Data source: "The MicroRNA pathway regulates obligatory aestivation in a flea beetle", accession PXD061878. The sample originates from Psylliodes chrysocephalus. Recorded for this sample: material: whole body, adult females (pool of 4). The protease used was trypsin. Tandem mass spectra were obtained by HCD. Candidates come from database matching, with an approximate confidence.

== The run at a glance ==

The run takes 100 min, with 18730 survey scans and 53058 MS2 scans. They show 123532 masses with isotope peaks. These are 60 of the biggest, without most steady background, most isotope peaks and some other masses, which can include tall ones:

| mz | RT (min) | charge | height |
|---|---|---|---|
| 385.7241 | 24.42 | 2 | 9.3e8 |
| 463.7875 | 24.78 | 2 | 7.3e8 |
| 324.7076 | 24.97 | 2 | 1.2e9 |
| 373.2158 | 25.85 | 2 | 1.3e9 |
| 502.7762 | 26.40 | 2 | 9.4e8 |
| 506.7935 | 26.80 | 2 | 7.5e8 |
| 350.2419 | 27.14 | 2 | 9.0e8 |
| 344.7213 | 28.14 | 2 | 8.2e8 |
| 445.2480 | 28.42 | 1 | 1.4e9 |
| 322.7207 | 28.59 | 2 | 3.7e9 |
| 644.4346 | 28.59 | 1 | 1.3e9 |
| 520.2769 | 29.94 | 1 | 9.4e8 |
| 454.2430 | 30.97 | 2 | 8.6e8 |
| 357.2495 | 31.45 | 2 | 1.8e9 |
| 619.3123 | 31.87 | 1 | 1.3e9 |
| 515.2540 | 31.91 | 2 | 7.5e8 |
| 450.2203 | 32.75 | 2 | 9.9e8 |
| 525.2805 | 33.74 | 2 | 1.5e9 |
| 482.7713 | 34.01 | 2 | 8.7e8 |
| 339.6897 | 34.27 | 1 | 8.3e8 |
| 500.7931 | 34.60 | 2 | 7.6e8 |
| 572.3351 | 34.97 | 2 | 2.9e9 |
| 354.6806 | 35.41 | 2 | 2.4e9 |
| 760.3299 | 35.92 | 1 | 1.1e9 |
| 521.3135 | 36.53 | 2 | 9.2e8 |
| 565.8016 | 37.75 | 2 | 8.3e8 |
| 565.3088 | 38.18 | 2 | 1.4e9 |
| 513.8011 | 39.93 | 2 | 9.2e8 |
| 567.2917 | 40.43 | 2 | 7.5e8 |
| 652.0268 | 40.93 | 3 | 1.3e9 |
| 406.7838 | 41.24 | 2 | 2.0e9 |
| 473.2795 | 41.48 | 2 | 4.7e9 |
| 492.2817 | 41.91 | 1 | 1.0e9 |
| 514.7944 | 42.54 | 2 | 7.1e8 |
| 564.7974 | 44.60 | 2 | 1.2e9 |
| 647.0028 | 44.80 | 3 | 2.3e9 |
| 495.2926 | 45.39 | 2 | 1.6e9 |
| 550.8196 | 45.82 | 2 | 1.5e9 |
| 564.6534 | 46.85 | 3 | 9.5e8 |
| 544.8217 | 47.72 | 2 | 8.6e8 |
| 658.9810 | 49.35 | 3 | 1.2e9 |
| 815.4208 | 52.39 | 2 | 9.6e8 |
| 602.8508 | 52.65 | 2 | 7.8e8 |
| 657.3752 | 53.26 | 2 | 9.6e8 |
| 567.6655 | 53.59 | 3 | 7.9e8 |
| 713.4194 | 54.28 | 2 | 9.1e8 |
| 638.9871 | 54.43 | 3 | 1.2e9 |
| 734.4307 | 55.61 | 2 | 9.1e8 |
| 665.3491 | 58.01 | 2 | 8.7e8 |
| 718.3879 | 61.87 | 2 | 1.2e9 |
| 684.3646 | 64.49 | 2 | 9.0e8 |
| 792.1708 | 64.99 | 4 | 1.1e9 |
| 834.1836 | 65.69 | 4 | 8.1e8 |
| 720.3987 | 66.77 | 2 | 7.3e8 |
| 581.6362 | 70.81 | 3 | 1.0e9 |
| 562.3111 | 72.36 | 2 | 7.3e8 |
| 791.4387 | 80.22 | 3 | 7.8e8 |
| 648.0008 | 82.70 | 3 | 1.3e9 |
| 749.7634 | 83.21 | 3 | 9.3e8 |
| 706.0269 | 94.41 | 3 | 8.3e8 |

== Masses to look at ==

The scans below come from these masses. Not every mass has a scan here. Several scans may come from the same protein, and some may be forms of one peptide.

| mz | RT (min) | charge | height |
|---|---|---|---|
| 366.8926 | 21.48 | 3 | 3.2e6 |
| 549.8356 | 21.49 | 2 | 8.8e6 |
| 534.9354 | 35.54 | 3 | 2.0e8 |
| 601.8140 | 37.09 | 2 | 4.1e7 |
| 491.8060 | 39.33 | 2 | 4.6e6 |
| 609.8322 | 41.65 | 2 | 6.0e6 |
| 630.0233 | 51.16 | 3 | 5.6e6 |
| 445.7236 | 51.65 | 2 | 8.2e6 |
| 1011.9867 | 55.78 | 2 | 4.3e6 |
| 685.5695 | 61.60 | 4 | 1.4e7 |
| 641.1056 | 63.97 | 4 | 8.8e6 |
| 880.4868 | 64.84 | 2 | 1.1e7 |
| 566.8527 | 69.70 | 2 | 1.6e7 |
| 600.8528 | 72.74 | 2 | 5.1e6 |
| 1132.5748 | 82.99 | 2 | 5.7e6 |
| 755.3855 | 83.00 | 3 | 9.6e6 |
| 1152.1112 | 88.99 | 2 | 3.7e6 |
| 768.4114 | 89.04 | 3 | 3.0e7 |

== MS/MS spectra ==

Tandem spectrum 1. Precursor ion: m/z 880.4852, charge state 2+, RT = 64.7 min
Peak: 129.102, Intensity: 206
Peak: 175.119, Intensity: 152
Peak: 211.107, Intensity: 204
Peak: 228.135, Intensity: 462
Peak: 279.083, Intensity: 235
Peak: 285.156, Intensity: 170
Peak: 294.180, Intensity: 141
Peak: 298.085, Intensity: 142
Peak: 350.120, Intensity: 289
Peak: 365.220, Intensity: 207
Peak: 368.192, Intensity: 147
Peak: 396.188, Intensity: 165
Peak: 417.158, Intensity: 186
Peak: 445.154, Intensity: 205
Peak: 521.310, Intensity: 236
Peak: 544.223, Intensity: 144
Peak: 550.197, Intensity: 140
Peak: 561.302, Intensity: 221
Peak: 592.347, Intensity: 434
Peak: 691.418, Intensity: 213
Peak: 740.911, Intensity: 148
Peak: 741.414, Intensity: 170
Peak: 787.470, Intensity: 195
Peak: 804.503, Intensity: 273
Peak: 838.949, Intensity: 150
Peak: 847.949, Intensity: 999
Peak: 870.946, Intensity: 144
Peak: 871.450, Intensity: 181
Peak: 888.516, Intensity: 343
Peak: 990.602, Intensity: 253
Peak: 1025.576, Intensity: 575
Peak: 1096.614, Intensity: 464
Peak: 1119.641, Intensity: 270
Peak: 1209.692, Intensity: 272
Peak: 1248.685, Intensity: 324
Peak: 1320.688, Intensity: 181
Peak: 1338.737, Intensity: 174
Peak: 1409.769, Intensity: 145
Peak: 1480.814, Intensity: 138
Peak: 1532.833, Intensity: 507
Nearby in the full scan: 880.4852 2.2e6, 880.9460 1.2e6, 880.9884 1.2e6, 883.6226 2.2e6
Leading candidate: VQGGGLEESVLVAGVAFK
Reliability: 0.99
Annotation:
y(1)-H2O: 129.102
b(2)-NH3: 211.107
b(2): 228.135
b(3): 285.156
y(2): 294.180
y(3): 365.220
y(5): 521.310
y(6): 592.347
y(7): 691.418
y(8)-NH3: 787.470
y(8): 804.503
y(10): 990.602
y(11): 1119.641
y(12): 1248.685
y(16): 1532.833
Probable second peptide in the scan: M[+15.9949]MAAELAHTLLSLGER [z=2] - y(1) 175.119, b(2) 279.083, b(3) 350.120, y(5) 561.302, y(8) 888.516, y(9) 1025.576, y(10) 1096.614, y(11) 1209.692, y(12) 1338.737, y(13) 1409.769, y(14) 1480.814

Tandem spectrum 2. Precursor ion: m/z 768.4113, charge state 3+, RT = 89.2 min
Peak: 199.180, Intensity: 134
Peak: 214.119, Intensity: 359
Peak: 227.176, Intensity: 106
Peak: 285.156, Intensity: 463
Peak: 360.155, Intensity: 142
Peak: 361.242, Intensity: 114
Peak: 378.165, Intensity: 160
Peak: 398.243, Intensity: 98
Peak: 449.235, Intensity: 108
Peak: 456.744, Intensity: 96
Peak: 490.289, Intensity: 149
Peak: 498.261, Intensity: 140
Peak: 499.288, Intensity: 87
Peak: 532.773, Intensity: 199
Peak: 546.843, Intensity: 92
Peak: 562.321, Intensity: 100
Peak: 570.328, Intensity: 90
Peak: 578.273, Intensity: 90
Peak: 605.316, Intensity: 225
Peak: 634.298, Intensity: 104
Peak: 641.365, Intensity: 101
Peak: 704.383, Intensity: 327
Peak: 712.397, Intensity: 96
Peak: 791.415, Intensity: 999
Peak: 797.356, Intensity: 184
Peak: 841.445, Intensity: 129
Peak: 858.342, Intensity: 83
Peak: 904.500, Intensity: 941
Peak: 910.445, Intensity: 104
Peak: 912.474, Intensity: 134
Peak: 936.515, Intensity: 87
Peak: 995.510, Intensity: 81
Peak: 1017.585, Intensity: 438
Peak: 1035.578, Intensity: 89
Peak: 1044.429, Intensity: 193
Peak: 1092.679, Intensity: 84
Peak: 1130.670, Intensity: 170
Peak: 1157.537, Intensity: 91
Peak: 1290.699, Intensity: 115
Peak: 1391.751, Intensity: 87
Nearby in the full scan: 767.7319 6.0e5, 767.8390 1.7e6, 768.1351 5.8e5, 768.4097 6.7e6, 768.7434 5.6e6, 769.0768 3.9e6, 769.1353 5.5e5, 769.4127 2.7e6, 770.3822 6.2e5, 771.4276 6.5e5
Leading candidate: VNALTAAAEATC[+57.0215]LILSVDETIK
Reliability: 0.99
Annotation:
int(LI-CO): 199.180
b(2): 214.119
int(LI): 227.176
b(3): 285.156
y(3): 361.242
b(4): 398.243
y(4): 490.289
b(5): 499.288
b(6): 570.328
y(5): 605.316
b(7): 641.365
y(6): 704.383
b(8): 712.397
y(7): 791.415
b(9): 841.445
y(8): 904.500
b(10): 912.474
b(11)-H2O: 995.510
y(9): 1017.585
y(10): 1130.670
y(11): 1290.699
y(12): 1391.751

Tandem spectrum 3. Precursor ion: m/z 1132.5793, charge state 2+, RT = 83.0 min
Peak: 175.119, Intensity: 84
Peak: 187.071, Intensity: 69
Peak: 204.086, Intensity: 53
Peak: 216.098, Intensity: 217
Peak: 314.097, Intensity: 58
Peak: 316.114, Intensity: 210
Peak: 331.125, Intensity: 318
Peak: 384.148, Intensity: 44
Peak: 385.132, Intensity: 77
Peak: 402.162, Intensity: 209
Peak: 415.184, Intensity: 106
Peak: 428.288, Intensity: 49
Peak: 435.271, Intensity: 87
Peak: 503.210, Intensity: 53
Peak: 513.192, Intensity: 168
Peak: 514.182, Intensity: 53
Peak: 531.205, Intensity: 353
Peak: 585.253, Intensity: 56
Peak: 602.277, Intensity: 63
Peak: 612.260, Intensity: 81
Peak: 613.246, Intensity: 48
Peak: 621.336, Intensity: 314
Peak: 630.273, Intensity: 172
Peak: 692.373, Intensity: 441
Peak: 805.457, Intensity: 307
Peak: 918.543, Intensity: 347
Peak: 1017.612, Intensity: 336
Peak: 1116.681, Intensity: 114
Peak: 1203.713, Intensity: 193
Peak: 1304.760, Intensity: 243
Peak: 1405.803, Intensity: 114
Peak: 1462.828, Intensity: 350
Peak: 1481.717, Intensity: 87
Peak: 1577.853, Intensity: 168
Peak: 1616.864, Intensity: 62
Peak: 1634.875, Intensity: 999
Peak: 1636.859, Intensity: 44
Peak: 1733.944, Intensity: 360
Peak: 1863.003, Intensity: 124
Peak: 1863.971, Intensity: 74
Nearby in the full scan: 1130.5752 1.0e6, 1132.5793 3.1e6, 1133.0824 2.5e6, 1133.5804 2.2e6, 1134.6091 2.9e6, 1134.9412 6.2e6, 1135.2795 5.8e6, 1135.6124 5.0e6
Leading candidate: SQDAEVGDGTTSVVLLAGEFLR
Reliability: 0.99
Annotation:
y(1): 175.119
int(DA): 187.071
b(2): 216.098
b(3)-NH3: 314.097
int(DAE): 316.114
b(3): 331.125
b(4)-H2O: 384.148
b(4)-NH3: 385.132
b(4): 402.162
int(DAEV): 415.184
y(3): 435.271
a(5): 503.210
b(5)-H2O: 513.192
b(5)-NH3: 514.182
b(5): 531.205
a(6): 602.277
b(6)-H2O: 612.260
b(6)-NH3: 613.246
y(5): 621.336
b(6): 630.273
y(6): 692.373
y(7): 805.457
y(8): 918.543
y(9): 1017.612
y(10): 1116.681
y(11): 1203.713
y(12): 1304.760
y(13): 1405.803
y(14): 1462.828
y(15): 1577.853
y(16)-H2O: 1616.864
y(16): 1634.875
y(17): 1733.944
y(18): 1863.003

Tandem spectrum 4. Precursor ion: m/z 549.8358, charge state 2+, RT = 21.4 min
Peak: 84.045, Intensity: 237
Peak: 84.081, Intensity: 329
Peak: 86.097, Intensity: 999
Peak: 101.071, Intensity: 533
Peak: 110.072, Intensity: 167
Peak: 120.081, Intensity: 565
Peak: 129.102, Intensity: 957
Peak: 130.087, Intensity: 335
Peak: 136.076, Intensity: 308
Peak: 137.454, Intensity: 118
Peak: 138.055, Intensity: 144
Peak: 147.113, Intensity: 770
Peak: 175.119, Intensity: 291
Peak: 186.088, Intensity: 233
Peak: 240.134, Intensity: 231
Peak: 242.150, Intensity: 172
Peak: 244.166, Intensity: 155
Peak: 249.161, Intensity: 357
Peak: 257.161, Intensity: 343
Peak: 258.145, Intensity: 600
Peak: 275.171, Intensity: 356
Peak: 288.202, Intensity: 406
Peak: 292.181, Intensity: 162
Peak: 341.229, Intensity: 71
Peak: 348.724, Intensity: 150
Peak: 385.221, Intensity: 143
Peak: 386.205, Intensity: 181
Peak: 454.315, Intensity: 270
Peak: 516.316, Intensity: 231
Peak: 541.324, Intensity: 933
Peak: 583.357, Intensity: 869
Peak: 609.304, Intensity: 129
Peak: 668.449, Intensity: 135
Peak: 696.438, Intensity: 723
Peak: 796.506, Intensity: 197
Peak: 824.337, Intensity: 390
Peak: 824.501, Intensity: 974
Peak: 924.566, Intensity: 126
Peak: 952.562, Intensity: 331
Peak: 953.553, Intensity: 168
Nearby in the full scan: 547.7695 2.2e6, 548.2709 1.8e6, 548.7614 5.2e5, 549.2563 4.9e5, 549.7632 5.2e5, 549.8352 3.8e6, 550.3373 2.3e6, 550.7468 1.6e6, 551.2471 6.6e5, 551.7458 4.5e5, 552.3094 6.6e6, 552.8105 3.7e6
Leading candidate: RALIELQQK
Reliability: 0.99
Annotation:
immonium E-H2O: 84.045
immonium K-NH3: 84.081
immonium L/I: 86.097
immonium Q: 101.071
y(1)-H2O: 129.102
y(1)-NH3: 130.087
y(1): 147.113
int(LQ): 242.150
y(2)-H2O: 257.161
y(2)-NH3: 258.145
y(2): 275.171
b(5)^2: 292.181
b(3): 341.229
b(6)^2: 348.724
y(3)-H2O: 385.221
y(3)-NH3: 386.205
b(4): 454.315
y(4): 516.316
parent-NH3^2: 541.324
b(5): 583.357
a(6): 668.449
b(6): 696.438
a(7): 796.506
b(7): 824.501
y(8)-H2O: 924.566
b(8): 952.562

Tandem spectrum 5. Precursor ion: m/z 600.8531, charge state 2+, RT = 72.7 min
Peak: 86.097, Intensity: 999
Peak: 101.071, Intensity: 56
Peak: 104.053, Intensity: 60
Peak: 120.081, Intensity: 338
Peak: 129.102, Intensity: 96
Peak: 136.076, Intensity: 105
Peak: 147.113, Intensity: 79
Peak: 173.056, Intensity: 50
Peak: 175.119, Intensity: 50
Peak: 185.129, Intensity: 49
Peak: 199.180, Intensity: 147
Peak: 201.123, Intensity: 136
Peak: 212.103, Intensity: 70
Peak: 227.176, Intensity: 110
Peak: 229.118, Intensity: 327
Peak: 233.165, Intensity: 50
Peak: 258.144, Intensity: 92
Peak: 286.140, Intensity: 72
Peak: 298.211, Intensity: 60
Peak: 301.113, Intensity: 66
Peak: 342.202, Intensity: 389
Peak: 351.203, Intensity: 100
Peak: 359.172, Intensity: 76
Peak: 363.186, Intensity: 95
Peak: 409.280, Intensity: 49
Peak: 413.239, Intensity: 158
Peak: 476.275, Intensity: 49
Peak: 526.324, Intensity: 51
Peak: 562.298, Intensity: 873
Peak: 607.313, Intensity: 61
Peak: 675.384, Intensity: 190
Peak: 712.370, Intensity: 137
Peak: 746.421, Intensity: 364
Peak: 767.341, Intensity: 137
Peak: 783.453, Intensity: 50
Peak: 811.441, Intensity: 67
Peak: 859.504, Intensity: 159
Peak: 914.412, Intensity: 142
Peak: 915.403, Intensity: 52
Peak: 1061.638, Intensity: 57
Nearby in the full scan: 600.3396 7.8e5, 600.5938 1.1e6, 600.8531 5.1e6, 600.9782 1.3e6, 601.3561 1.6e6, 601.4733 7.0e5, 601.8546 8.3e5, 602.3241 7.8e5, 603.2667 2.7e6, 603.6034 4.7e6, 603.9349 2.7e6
Leading candidate: LDLLAIPNFGK
Reliability: 0.99
Annotation:
immonium L/I: 86.097
immonium F: 120.081
y(1)-H2O: 129.102
y(1): 147.113
int(LA): 185.129
int(LL-CO): 199.180
a(2): 201.123
int(PN): 212.103
int(LL): 227.176
b(2): 229.118
int(LLA): 298.211
b(3): 342.202
y(3): 351.203
int(PNF): 359.172
int(DLLA): 413.239
b(5): 526.324
y(5): 562.298
y(6): 675.384
y(7): 746.421
y(8): 859.504

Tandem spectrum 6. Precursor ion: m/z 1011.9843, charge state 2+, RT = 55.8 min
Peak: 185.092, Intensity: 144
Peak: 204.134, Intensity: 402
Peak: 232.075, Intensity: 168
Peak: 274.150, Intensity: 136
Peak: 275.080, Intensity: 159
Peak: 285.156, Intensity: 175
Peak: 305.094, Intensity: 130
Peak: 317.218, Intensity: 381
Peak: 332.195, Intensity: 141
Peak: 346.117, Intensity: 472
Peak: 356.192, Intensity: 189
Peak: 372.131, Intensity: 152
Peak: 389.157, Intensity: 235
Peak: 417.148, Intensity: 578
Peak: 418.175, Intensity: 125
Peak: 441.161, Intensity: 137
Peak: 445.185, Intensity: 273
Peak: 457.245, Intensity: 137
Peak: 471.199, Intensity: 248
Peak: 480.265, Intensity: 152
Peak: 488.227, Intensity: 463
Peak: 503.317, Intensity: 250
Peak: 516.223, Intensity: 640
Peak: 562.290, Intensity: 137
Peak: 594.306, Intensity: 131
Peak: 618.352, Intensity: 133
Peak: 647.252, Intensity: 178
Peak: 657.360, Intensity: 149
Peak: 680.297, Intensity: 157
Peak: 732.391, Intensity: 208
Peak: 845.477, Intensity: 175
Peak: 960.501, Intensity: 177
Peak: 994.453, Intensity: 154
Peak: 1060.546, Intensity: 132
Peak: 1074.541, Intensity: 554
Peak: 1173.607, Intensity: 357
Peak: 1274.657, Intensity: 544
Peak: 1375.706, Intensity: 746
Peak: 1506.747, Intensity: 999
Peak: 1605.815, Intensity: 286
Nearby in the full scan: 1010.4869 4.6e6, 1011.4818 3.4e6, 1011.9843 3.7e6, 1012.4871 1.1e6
Leading candidate: AC[+57.0215]GGAVMTTVNDLNDSVLGK with an M+1 precursor
Reliability: 0.99
Annotation:
y(2): 204.134
b(2): 232.075
int(C[+57.0215]GG): 275.080
int(GGAV): 285.156
y(3): 317.218
b(4): 346.117
a(6): 488.227
y(5): 503.317
b(6): 516.223
y(6): 618.352
y(7): 732.391
y(8): 845.477
y(9): 960.501
y(10): 1074.541
y(11): 1173.607
y(12): 1274.657
y(13): 1375.706
y(14): 1506.747
y(15): 1605.815

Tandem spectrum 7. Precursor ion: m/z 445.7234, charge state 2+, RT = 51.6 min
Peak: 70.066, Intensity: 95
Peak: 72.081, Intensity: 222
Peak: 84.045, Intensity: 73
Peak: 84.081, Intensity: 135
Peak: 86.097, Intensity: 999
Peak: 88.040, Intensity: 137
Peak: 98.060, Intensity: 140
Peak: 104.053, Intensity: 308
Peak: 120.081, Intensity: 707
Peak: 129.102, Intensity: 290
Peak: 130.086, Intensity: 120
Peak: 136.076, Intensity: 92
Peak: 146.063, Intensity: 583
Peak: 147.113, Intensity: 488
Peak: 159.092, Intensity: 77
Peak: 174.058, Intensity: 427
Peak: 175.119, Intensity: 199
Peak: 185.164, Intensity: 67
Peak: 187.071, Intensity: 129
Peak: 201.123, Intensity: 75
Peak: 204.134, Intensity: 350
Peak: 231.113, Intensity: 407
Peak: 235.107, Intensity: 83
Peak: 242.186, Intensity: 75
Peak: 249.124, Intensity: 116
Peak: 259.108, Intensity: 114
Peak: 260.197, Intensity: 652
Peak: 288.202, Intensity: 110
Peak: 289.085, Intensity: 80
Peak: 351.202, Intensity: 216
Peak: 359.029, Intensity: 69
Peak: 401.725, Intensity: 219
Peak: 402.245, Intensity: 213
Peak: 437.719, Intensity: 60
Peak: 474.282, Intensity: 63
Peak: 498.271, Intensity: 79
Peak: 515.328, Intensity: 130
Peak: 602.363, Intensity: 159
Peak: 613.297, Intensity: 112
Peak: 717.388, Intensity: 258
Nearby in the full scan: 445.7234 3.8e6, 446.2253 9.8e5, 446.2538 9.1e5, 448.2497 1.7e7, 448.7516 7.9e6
Leading candidate: [+42.0106]-MDSINLR
Reliability: 0.99
Annotation:
immonium L/I: 86.097
immonium D: 88.040
immonium M: 104.053
a(1): 146.063
b(1): 174.058
y(1): 175.119
y(2): 288.202
b(2): 289.085
y(3): 402.245
y(4): 515.328
y(5): 602.363
y(6): 717.388

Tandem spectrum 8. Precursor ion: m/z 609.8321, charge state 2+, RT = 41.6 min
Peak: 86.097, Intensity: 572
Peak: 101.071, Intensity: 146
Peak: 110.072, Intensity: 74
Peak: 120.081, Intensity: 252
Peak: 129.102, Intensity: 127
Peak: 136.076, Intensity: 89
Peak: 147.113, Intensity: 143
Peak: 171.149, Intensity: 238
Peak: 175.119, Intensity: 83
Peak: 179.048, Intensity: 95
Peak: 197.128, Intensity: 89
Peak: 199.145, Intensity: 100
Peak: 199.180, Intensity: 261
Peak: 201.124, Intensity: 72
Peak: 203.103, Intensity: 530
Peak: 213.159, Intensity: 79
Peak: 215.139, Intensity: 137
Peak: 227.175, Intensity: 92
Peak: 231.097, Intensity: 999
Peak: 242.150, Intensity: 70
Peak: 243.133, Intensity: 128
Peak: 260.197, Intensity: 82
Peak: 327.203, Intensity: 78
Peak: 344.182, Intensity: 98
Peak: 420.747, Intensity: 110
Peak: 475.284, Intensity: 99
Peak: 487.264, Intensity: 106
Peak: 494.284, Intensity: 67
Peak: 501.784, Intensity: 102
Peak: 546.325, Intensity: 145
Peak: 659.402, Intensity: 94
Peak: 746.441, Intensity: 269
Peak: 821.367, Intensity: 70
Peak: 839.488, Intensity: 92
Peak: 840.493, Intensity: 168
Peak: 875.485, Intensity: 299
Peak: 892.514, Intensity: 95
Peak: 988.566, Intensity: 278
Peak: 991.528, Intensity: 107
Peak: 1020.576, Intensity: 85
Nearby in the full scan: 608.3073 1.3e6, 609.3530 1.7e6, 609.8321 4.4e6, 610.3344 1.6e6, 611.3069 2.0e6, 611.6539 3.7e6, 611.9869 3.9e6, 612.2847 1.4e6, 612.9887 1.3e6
Leading candidate: TEIESLASQLK
Reliability: 0.99
Annotation:
immonium L/I: 86.097
immonium Q: 101.071
y(1)-H2O: 129.102
y(1): 147.113
int(SL): 201.124
a(2): 203.103
int(EI-CO): 215.139
b(2): 231.097
int(QL): 242.150
int(EI): 243.133
y(2): 260.197
b(3): 344.182
y(4): 475.284
y(5): 546.325
y(6): 659.402
y(7): 746.441
y(8): 875.485
y(9): 988.566

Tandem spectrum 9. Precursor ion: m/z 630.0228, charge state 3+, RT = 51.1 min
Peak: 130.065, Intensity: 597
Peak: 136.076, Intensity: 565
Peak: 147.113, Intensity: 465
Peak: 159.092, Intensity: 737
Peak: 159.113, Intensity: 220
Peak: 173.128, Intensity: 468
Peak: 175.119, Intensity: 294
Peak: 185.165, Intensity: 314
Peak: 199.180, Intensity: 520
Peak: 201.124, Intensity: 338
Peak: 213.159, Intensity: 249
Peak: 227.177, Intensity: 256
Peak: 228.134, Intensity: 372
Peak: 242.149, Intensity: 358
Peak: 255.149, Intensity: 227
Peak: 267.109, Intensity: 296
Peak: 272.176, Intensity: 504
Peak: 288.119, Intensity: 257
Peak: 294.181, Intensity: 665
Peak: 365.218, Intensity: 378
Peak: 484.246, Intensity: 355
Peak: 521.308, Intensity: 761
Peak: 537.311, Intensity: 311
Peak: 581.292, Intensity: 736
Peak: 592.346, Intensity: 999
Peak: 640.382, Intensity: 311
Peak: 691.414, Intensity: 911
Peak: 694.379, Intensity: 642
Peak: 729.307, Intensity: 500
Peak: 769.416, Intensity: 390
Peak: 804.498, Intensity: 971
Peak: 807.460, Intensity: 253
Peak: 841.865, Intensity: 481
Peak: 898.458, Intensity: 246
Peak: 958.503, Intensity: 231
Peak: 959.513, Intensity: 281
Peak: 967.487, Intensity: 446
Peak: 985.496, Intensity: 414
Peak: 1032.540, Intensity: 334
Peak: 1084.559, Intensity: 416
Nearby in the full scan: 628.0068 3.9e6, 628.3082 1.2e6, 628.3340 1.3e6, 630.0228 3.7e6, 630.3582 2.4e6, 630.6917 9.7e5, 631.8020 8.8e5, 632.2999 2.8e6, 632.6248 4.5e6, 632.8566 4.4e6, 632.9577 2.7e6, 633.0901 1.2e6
Compared with scan 1, the neutral mass is about 128.09 Da heavier. Shared peaks include scan 1's y(2), y(3), y(5), y(6), y(7) and y(8).
Leading candidate: KVQGGGLEESVLVAGVAFK
Reliability: 0.99
Annotation:
y(1): 147.113
int(VL-CO): 185.165
int(VL): 213.159
int(VQ): 228.134
y(2): 294.181
y(3): 365.218
b(10)-H2O^2: 484.246
y(5): 521.308
y(6): 592.346
b(7): 640.382
y(7): 691.414
b(8): 769.416
y(8): 804.498
b(9): 898.458
b(10)-H2O: 967.487
b(10): 985.496
b(11): 1084.559

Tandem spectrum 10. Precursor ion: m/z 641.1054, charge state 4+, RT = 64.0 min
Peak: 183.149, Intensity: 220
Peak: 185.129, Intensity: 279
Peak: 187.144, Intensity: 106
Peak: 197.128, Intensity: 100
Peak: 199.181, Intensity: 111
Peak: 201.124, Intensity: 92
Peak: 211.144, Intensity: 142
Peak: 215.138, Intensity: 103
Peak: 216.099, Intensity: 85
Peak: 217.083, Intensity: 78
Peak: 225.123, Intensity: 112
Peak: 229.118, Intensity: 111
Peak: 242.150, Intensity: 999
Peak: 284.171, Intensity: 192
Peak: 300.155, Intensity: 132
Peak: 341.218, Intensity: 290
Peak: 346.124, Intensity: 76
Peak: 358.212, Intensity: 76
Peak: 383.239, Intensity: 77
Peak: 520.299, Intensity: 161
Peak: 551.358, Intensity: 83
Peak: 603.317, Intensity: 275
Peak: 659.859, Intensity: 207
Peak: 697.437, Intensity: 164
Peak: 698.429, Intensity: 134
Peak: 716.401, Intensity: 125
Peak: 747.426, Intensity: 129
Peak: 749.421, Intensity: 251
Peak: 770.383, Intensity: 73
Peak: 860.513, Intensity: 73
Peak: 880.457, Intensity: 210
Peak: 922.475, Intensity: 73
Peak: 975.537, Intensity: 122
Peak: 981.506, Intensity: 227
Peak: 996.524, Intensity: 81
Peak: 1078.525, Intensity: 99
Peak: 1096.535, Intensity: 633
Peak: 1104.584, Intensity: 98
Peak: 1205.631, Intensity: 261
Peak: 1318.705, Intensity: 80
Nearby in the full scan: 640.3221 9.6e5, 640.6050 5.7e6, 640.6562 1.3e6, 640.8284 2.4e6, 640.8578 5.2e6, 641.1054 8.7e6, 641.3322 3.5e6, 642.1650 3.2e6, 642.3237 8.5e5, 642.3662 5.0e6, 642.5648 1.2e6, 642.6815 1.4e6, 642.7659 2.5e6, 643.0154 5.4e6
Leading candidate: LQVPIFTNNTLITEDLNIHVHK with an M+2 precursor
Reliability: 0.98
Annotation:
int(PI-CO): 183.149
int(TL-CO): 187.144
int(VP): 197.128
int(DL-CO): 201.124
int(PI): 211.144
int(TL): 215.138
int(TN): 216.099
b(2)-NH3: 225.123
int(DL): 229.118
b(2): 242.150
y(2): 284.171
b(3): 341.218
int(TED): 346.124
int(PIF): 358.212
y(3): 383.239
y(4): 520.299
b(5): 551.358
y(10)^2: 603.317
y(11)^2: 659.859
b(6): 698.429
y(12)^2: 716.401
y(6): 747.426
y(7): 860.513
y(8): 975.537
y(9): 1104.584
y(10): 1205.631
y(11): 1318.705

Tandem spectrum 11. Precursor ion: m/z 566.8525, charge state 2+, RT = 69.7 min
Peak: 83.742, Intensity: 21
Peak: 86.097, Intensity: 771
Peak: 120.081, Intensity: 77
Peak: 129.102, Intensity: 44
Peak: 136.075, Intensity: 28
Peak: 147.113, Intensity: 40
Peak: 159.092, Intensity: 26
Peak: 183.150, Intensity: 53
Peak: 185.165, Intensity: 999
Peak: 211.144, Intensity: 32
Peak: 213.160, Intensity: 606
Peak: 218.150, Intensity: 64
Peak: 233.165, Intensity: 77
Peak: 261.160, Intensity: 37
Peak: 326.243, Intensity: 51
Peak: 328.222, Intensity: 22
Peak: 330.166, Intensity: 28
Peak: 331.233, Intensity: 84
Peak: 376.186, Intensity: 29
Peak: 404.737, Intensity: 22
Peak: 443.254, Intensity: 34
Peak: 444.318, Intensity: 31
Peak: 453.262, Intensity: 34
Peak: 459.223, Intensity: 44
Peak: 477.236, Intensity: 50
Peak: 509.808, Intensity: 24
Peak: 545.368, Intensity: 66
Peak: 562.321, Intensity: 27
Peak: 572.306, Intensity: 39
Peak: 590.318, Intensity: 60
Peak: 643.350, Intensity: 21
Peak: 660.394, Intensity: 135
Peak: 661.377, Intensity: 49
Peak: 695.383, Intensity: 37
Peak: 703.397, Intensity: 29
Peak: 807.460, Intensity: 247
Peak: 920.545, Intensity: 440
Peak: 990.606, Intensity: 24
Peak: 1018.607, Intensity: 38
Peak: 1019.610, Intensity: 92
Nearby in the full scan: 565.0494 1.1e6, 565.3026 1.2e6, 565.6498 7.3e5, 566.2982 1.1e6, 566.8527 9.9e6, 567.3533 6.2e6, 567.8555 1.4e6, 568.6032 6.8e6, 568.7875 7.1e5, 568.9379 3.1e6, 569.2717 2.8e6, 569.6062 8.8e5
Leading candidate: IVLFDTLLAK
Reliability: 0.99
Annotation:
immonium L/I: 86.097
immonium F: 120.081
y(1)-H2O: 129.102
y(1): 147.113
a(2): 185.165
b(2): 213.160
y(2): 218.150
int(LF-CO): 233.165
int(LF): 261.160
b(3): 326.243
int(TLL): 328.222
int(DTL): 330.166
y(3): 331.233
int(LFD): 376.186
y(4): 444.318
int(LFDT): 477.236
y(5): 545.368
y(6): 660.394
y(7): 807.460
y(8): 920.545
y(9): 1019.610

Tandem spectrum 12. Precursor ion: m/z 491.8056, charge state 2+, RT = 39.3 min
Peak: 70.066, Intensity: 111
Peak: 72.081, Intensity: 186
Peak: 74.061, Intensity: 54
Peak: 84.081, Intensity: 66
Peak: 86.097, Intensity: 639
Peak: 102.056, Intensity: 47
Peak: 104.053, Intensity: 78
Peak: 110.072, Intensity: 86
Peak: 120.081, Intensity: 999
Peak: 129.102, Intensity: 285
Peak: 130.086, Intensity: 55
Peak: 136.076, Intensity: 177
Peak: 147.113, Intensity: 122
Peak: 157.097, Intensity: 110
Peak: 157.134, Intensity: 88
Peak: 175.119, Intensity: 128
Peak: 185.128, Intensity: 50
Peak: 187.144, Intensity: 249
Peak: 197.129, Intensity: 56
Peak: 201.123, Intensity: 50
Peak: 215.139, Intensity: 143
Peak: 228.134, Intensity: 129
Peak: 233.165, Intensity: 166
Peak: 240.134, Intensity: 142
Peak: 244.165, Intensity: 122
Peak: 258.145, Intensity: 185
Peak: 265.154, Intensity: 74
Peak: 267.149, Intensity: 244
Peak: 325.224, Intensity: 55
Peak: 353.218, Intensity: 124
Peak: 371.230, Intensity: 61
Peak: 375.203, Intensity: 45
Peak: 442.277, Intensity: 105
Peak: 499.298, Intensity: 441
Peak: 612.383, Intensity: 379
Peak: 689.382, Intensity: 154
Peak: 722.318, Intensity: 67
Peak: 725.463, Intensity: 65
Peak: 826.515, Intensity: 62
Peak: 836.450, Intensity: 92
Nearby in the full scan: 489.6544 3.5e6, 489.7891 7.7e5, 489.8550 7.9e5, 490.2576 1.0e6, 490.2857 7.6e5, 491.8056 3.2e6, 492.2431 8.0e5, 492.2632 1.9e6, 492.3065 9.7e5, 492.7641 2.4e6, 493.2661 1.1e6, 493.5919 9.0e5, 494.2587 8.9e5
Leading candidate: GVTILGPGLR
Reliability: 0.99
Annotation:
immonium P: 70.066
immonium V: 72.081
immonium T: 74.061
immonium L/I: 86.097
a(2): 129.102
b(2): 157.097
y(1): 175.119
int(TI-CO): 187.144
int(TI-H2O): 197.129
int(VT): 201.123
int(TI): 215.139
b(3)-H2O: 240.134
b(3): 258.145
b(4)-H2O: 353.218
b(4): 371.230
y(4): 442.277
y(5): 499.298
y(6): 612.383
y(7): 725.463
y(8): 826.515

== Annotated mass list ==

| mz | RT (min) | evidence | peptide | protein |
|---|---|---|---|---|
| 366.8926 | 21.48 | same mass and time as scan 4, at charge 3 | RALIELQQK | 40S ribosomal protein S25 (A0A9P0D3X4) |
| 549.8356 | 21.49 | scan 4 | RALIELQQK | 40S ribosomal protein S25 (A0A9P0D3X4) |
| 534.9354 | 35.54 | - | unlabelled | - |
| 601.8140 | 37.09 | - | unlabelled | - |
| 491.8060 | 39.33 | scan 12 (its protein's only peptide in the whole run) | GVTILGPGLR | Ribosomal RNA-processing protein 40 (A0A9P0D1P6) (rests on one peptide) |
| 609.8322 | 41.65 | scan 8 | TEIESLASQLK | CAAX prenyl protease (A0A9P0CI65) |
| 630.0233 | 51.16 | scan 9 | KVQGGGLEESVLVAGVAFK | T-complex protein 1 subunit eta (A0A9P0CRP6) |
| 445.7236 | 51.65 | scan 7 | [+42.0106]-MDSINLR | CAAX prenyl protease (A0A9P0CI65) |
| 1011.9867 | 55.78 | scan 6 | AC[+57.0215]GGAVMTTVNDLNDSVLGK with an M+1 precursor | T-complex protein 1 subunit eta (A0A9P0CRP6) |
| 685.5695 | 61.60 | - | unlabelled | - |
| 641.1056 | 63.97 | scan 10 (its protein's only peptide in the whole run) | LQVPIFTNNTLITEDLNIHVHK with an M+2 precursor | Aspartyl/asparaginy/proline hydroxylase domain-containing protein (A0A9P0CKQ4) (rests on one peptide) |
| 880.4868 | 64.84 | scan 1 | VQGGGLEESVLVAGVAFK | T-complex protein 1 subunit eta (A0A9P0CRP6) |
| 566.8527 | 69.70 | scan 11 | IVLFDTLLAK | CAAX prenyl protease (A0A9P0CI65) |
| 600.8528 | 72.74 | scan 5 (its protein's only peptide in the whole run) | LDLLAIPNFGK | Aminopeptidase (A0A9P0G6J7) (rests on one peptide) |
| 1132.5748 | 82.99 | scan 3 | SQDAEVGDGTTSVVLLAGEFLR | T-complex protein 1 subunit eta (A0A9P0CRP6) |
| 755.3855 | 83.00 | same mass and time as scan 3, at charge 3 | SQDAEVGDGTTSVVLLAGEFLR | T-complex protein 1 subunit eta (A0A9P0CRP6) |
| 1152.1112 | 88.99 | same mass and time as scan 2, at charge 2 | VNALTAAAEATC[+57.0215]LILSVDETIK | T-complex protein 1 subunit eta (A0A9P0CRP6) |
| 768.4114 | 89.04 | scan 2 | VNALTAAAEATC[+57.0215]LILSVDETIK | T-complex protein 1 subunit eta (A0A9P0CRP6) |

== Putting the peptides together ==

- Scans 1, 2, 3, 6 and 9: 5 peptides of T-complex protein 1 subunit eta (PSYICH_LOCUS4413, A0A9P0CRP6). These scans cover residues 85-106, 199-217, 325-344 and 500-521 of its 540 residues.
- Scans 7, 8 and 11: 3 peptides of CAAX prenyl protease (PSYICH_LOCUS4900, A0A9P0CI65). These scans cover residues 1-7, 227-237 and 268-277 of its 436 residues.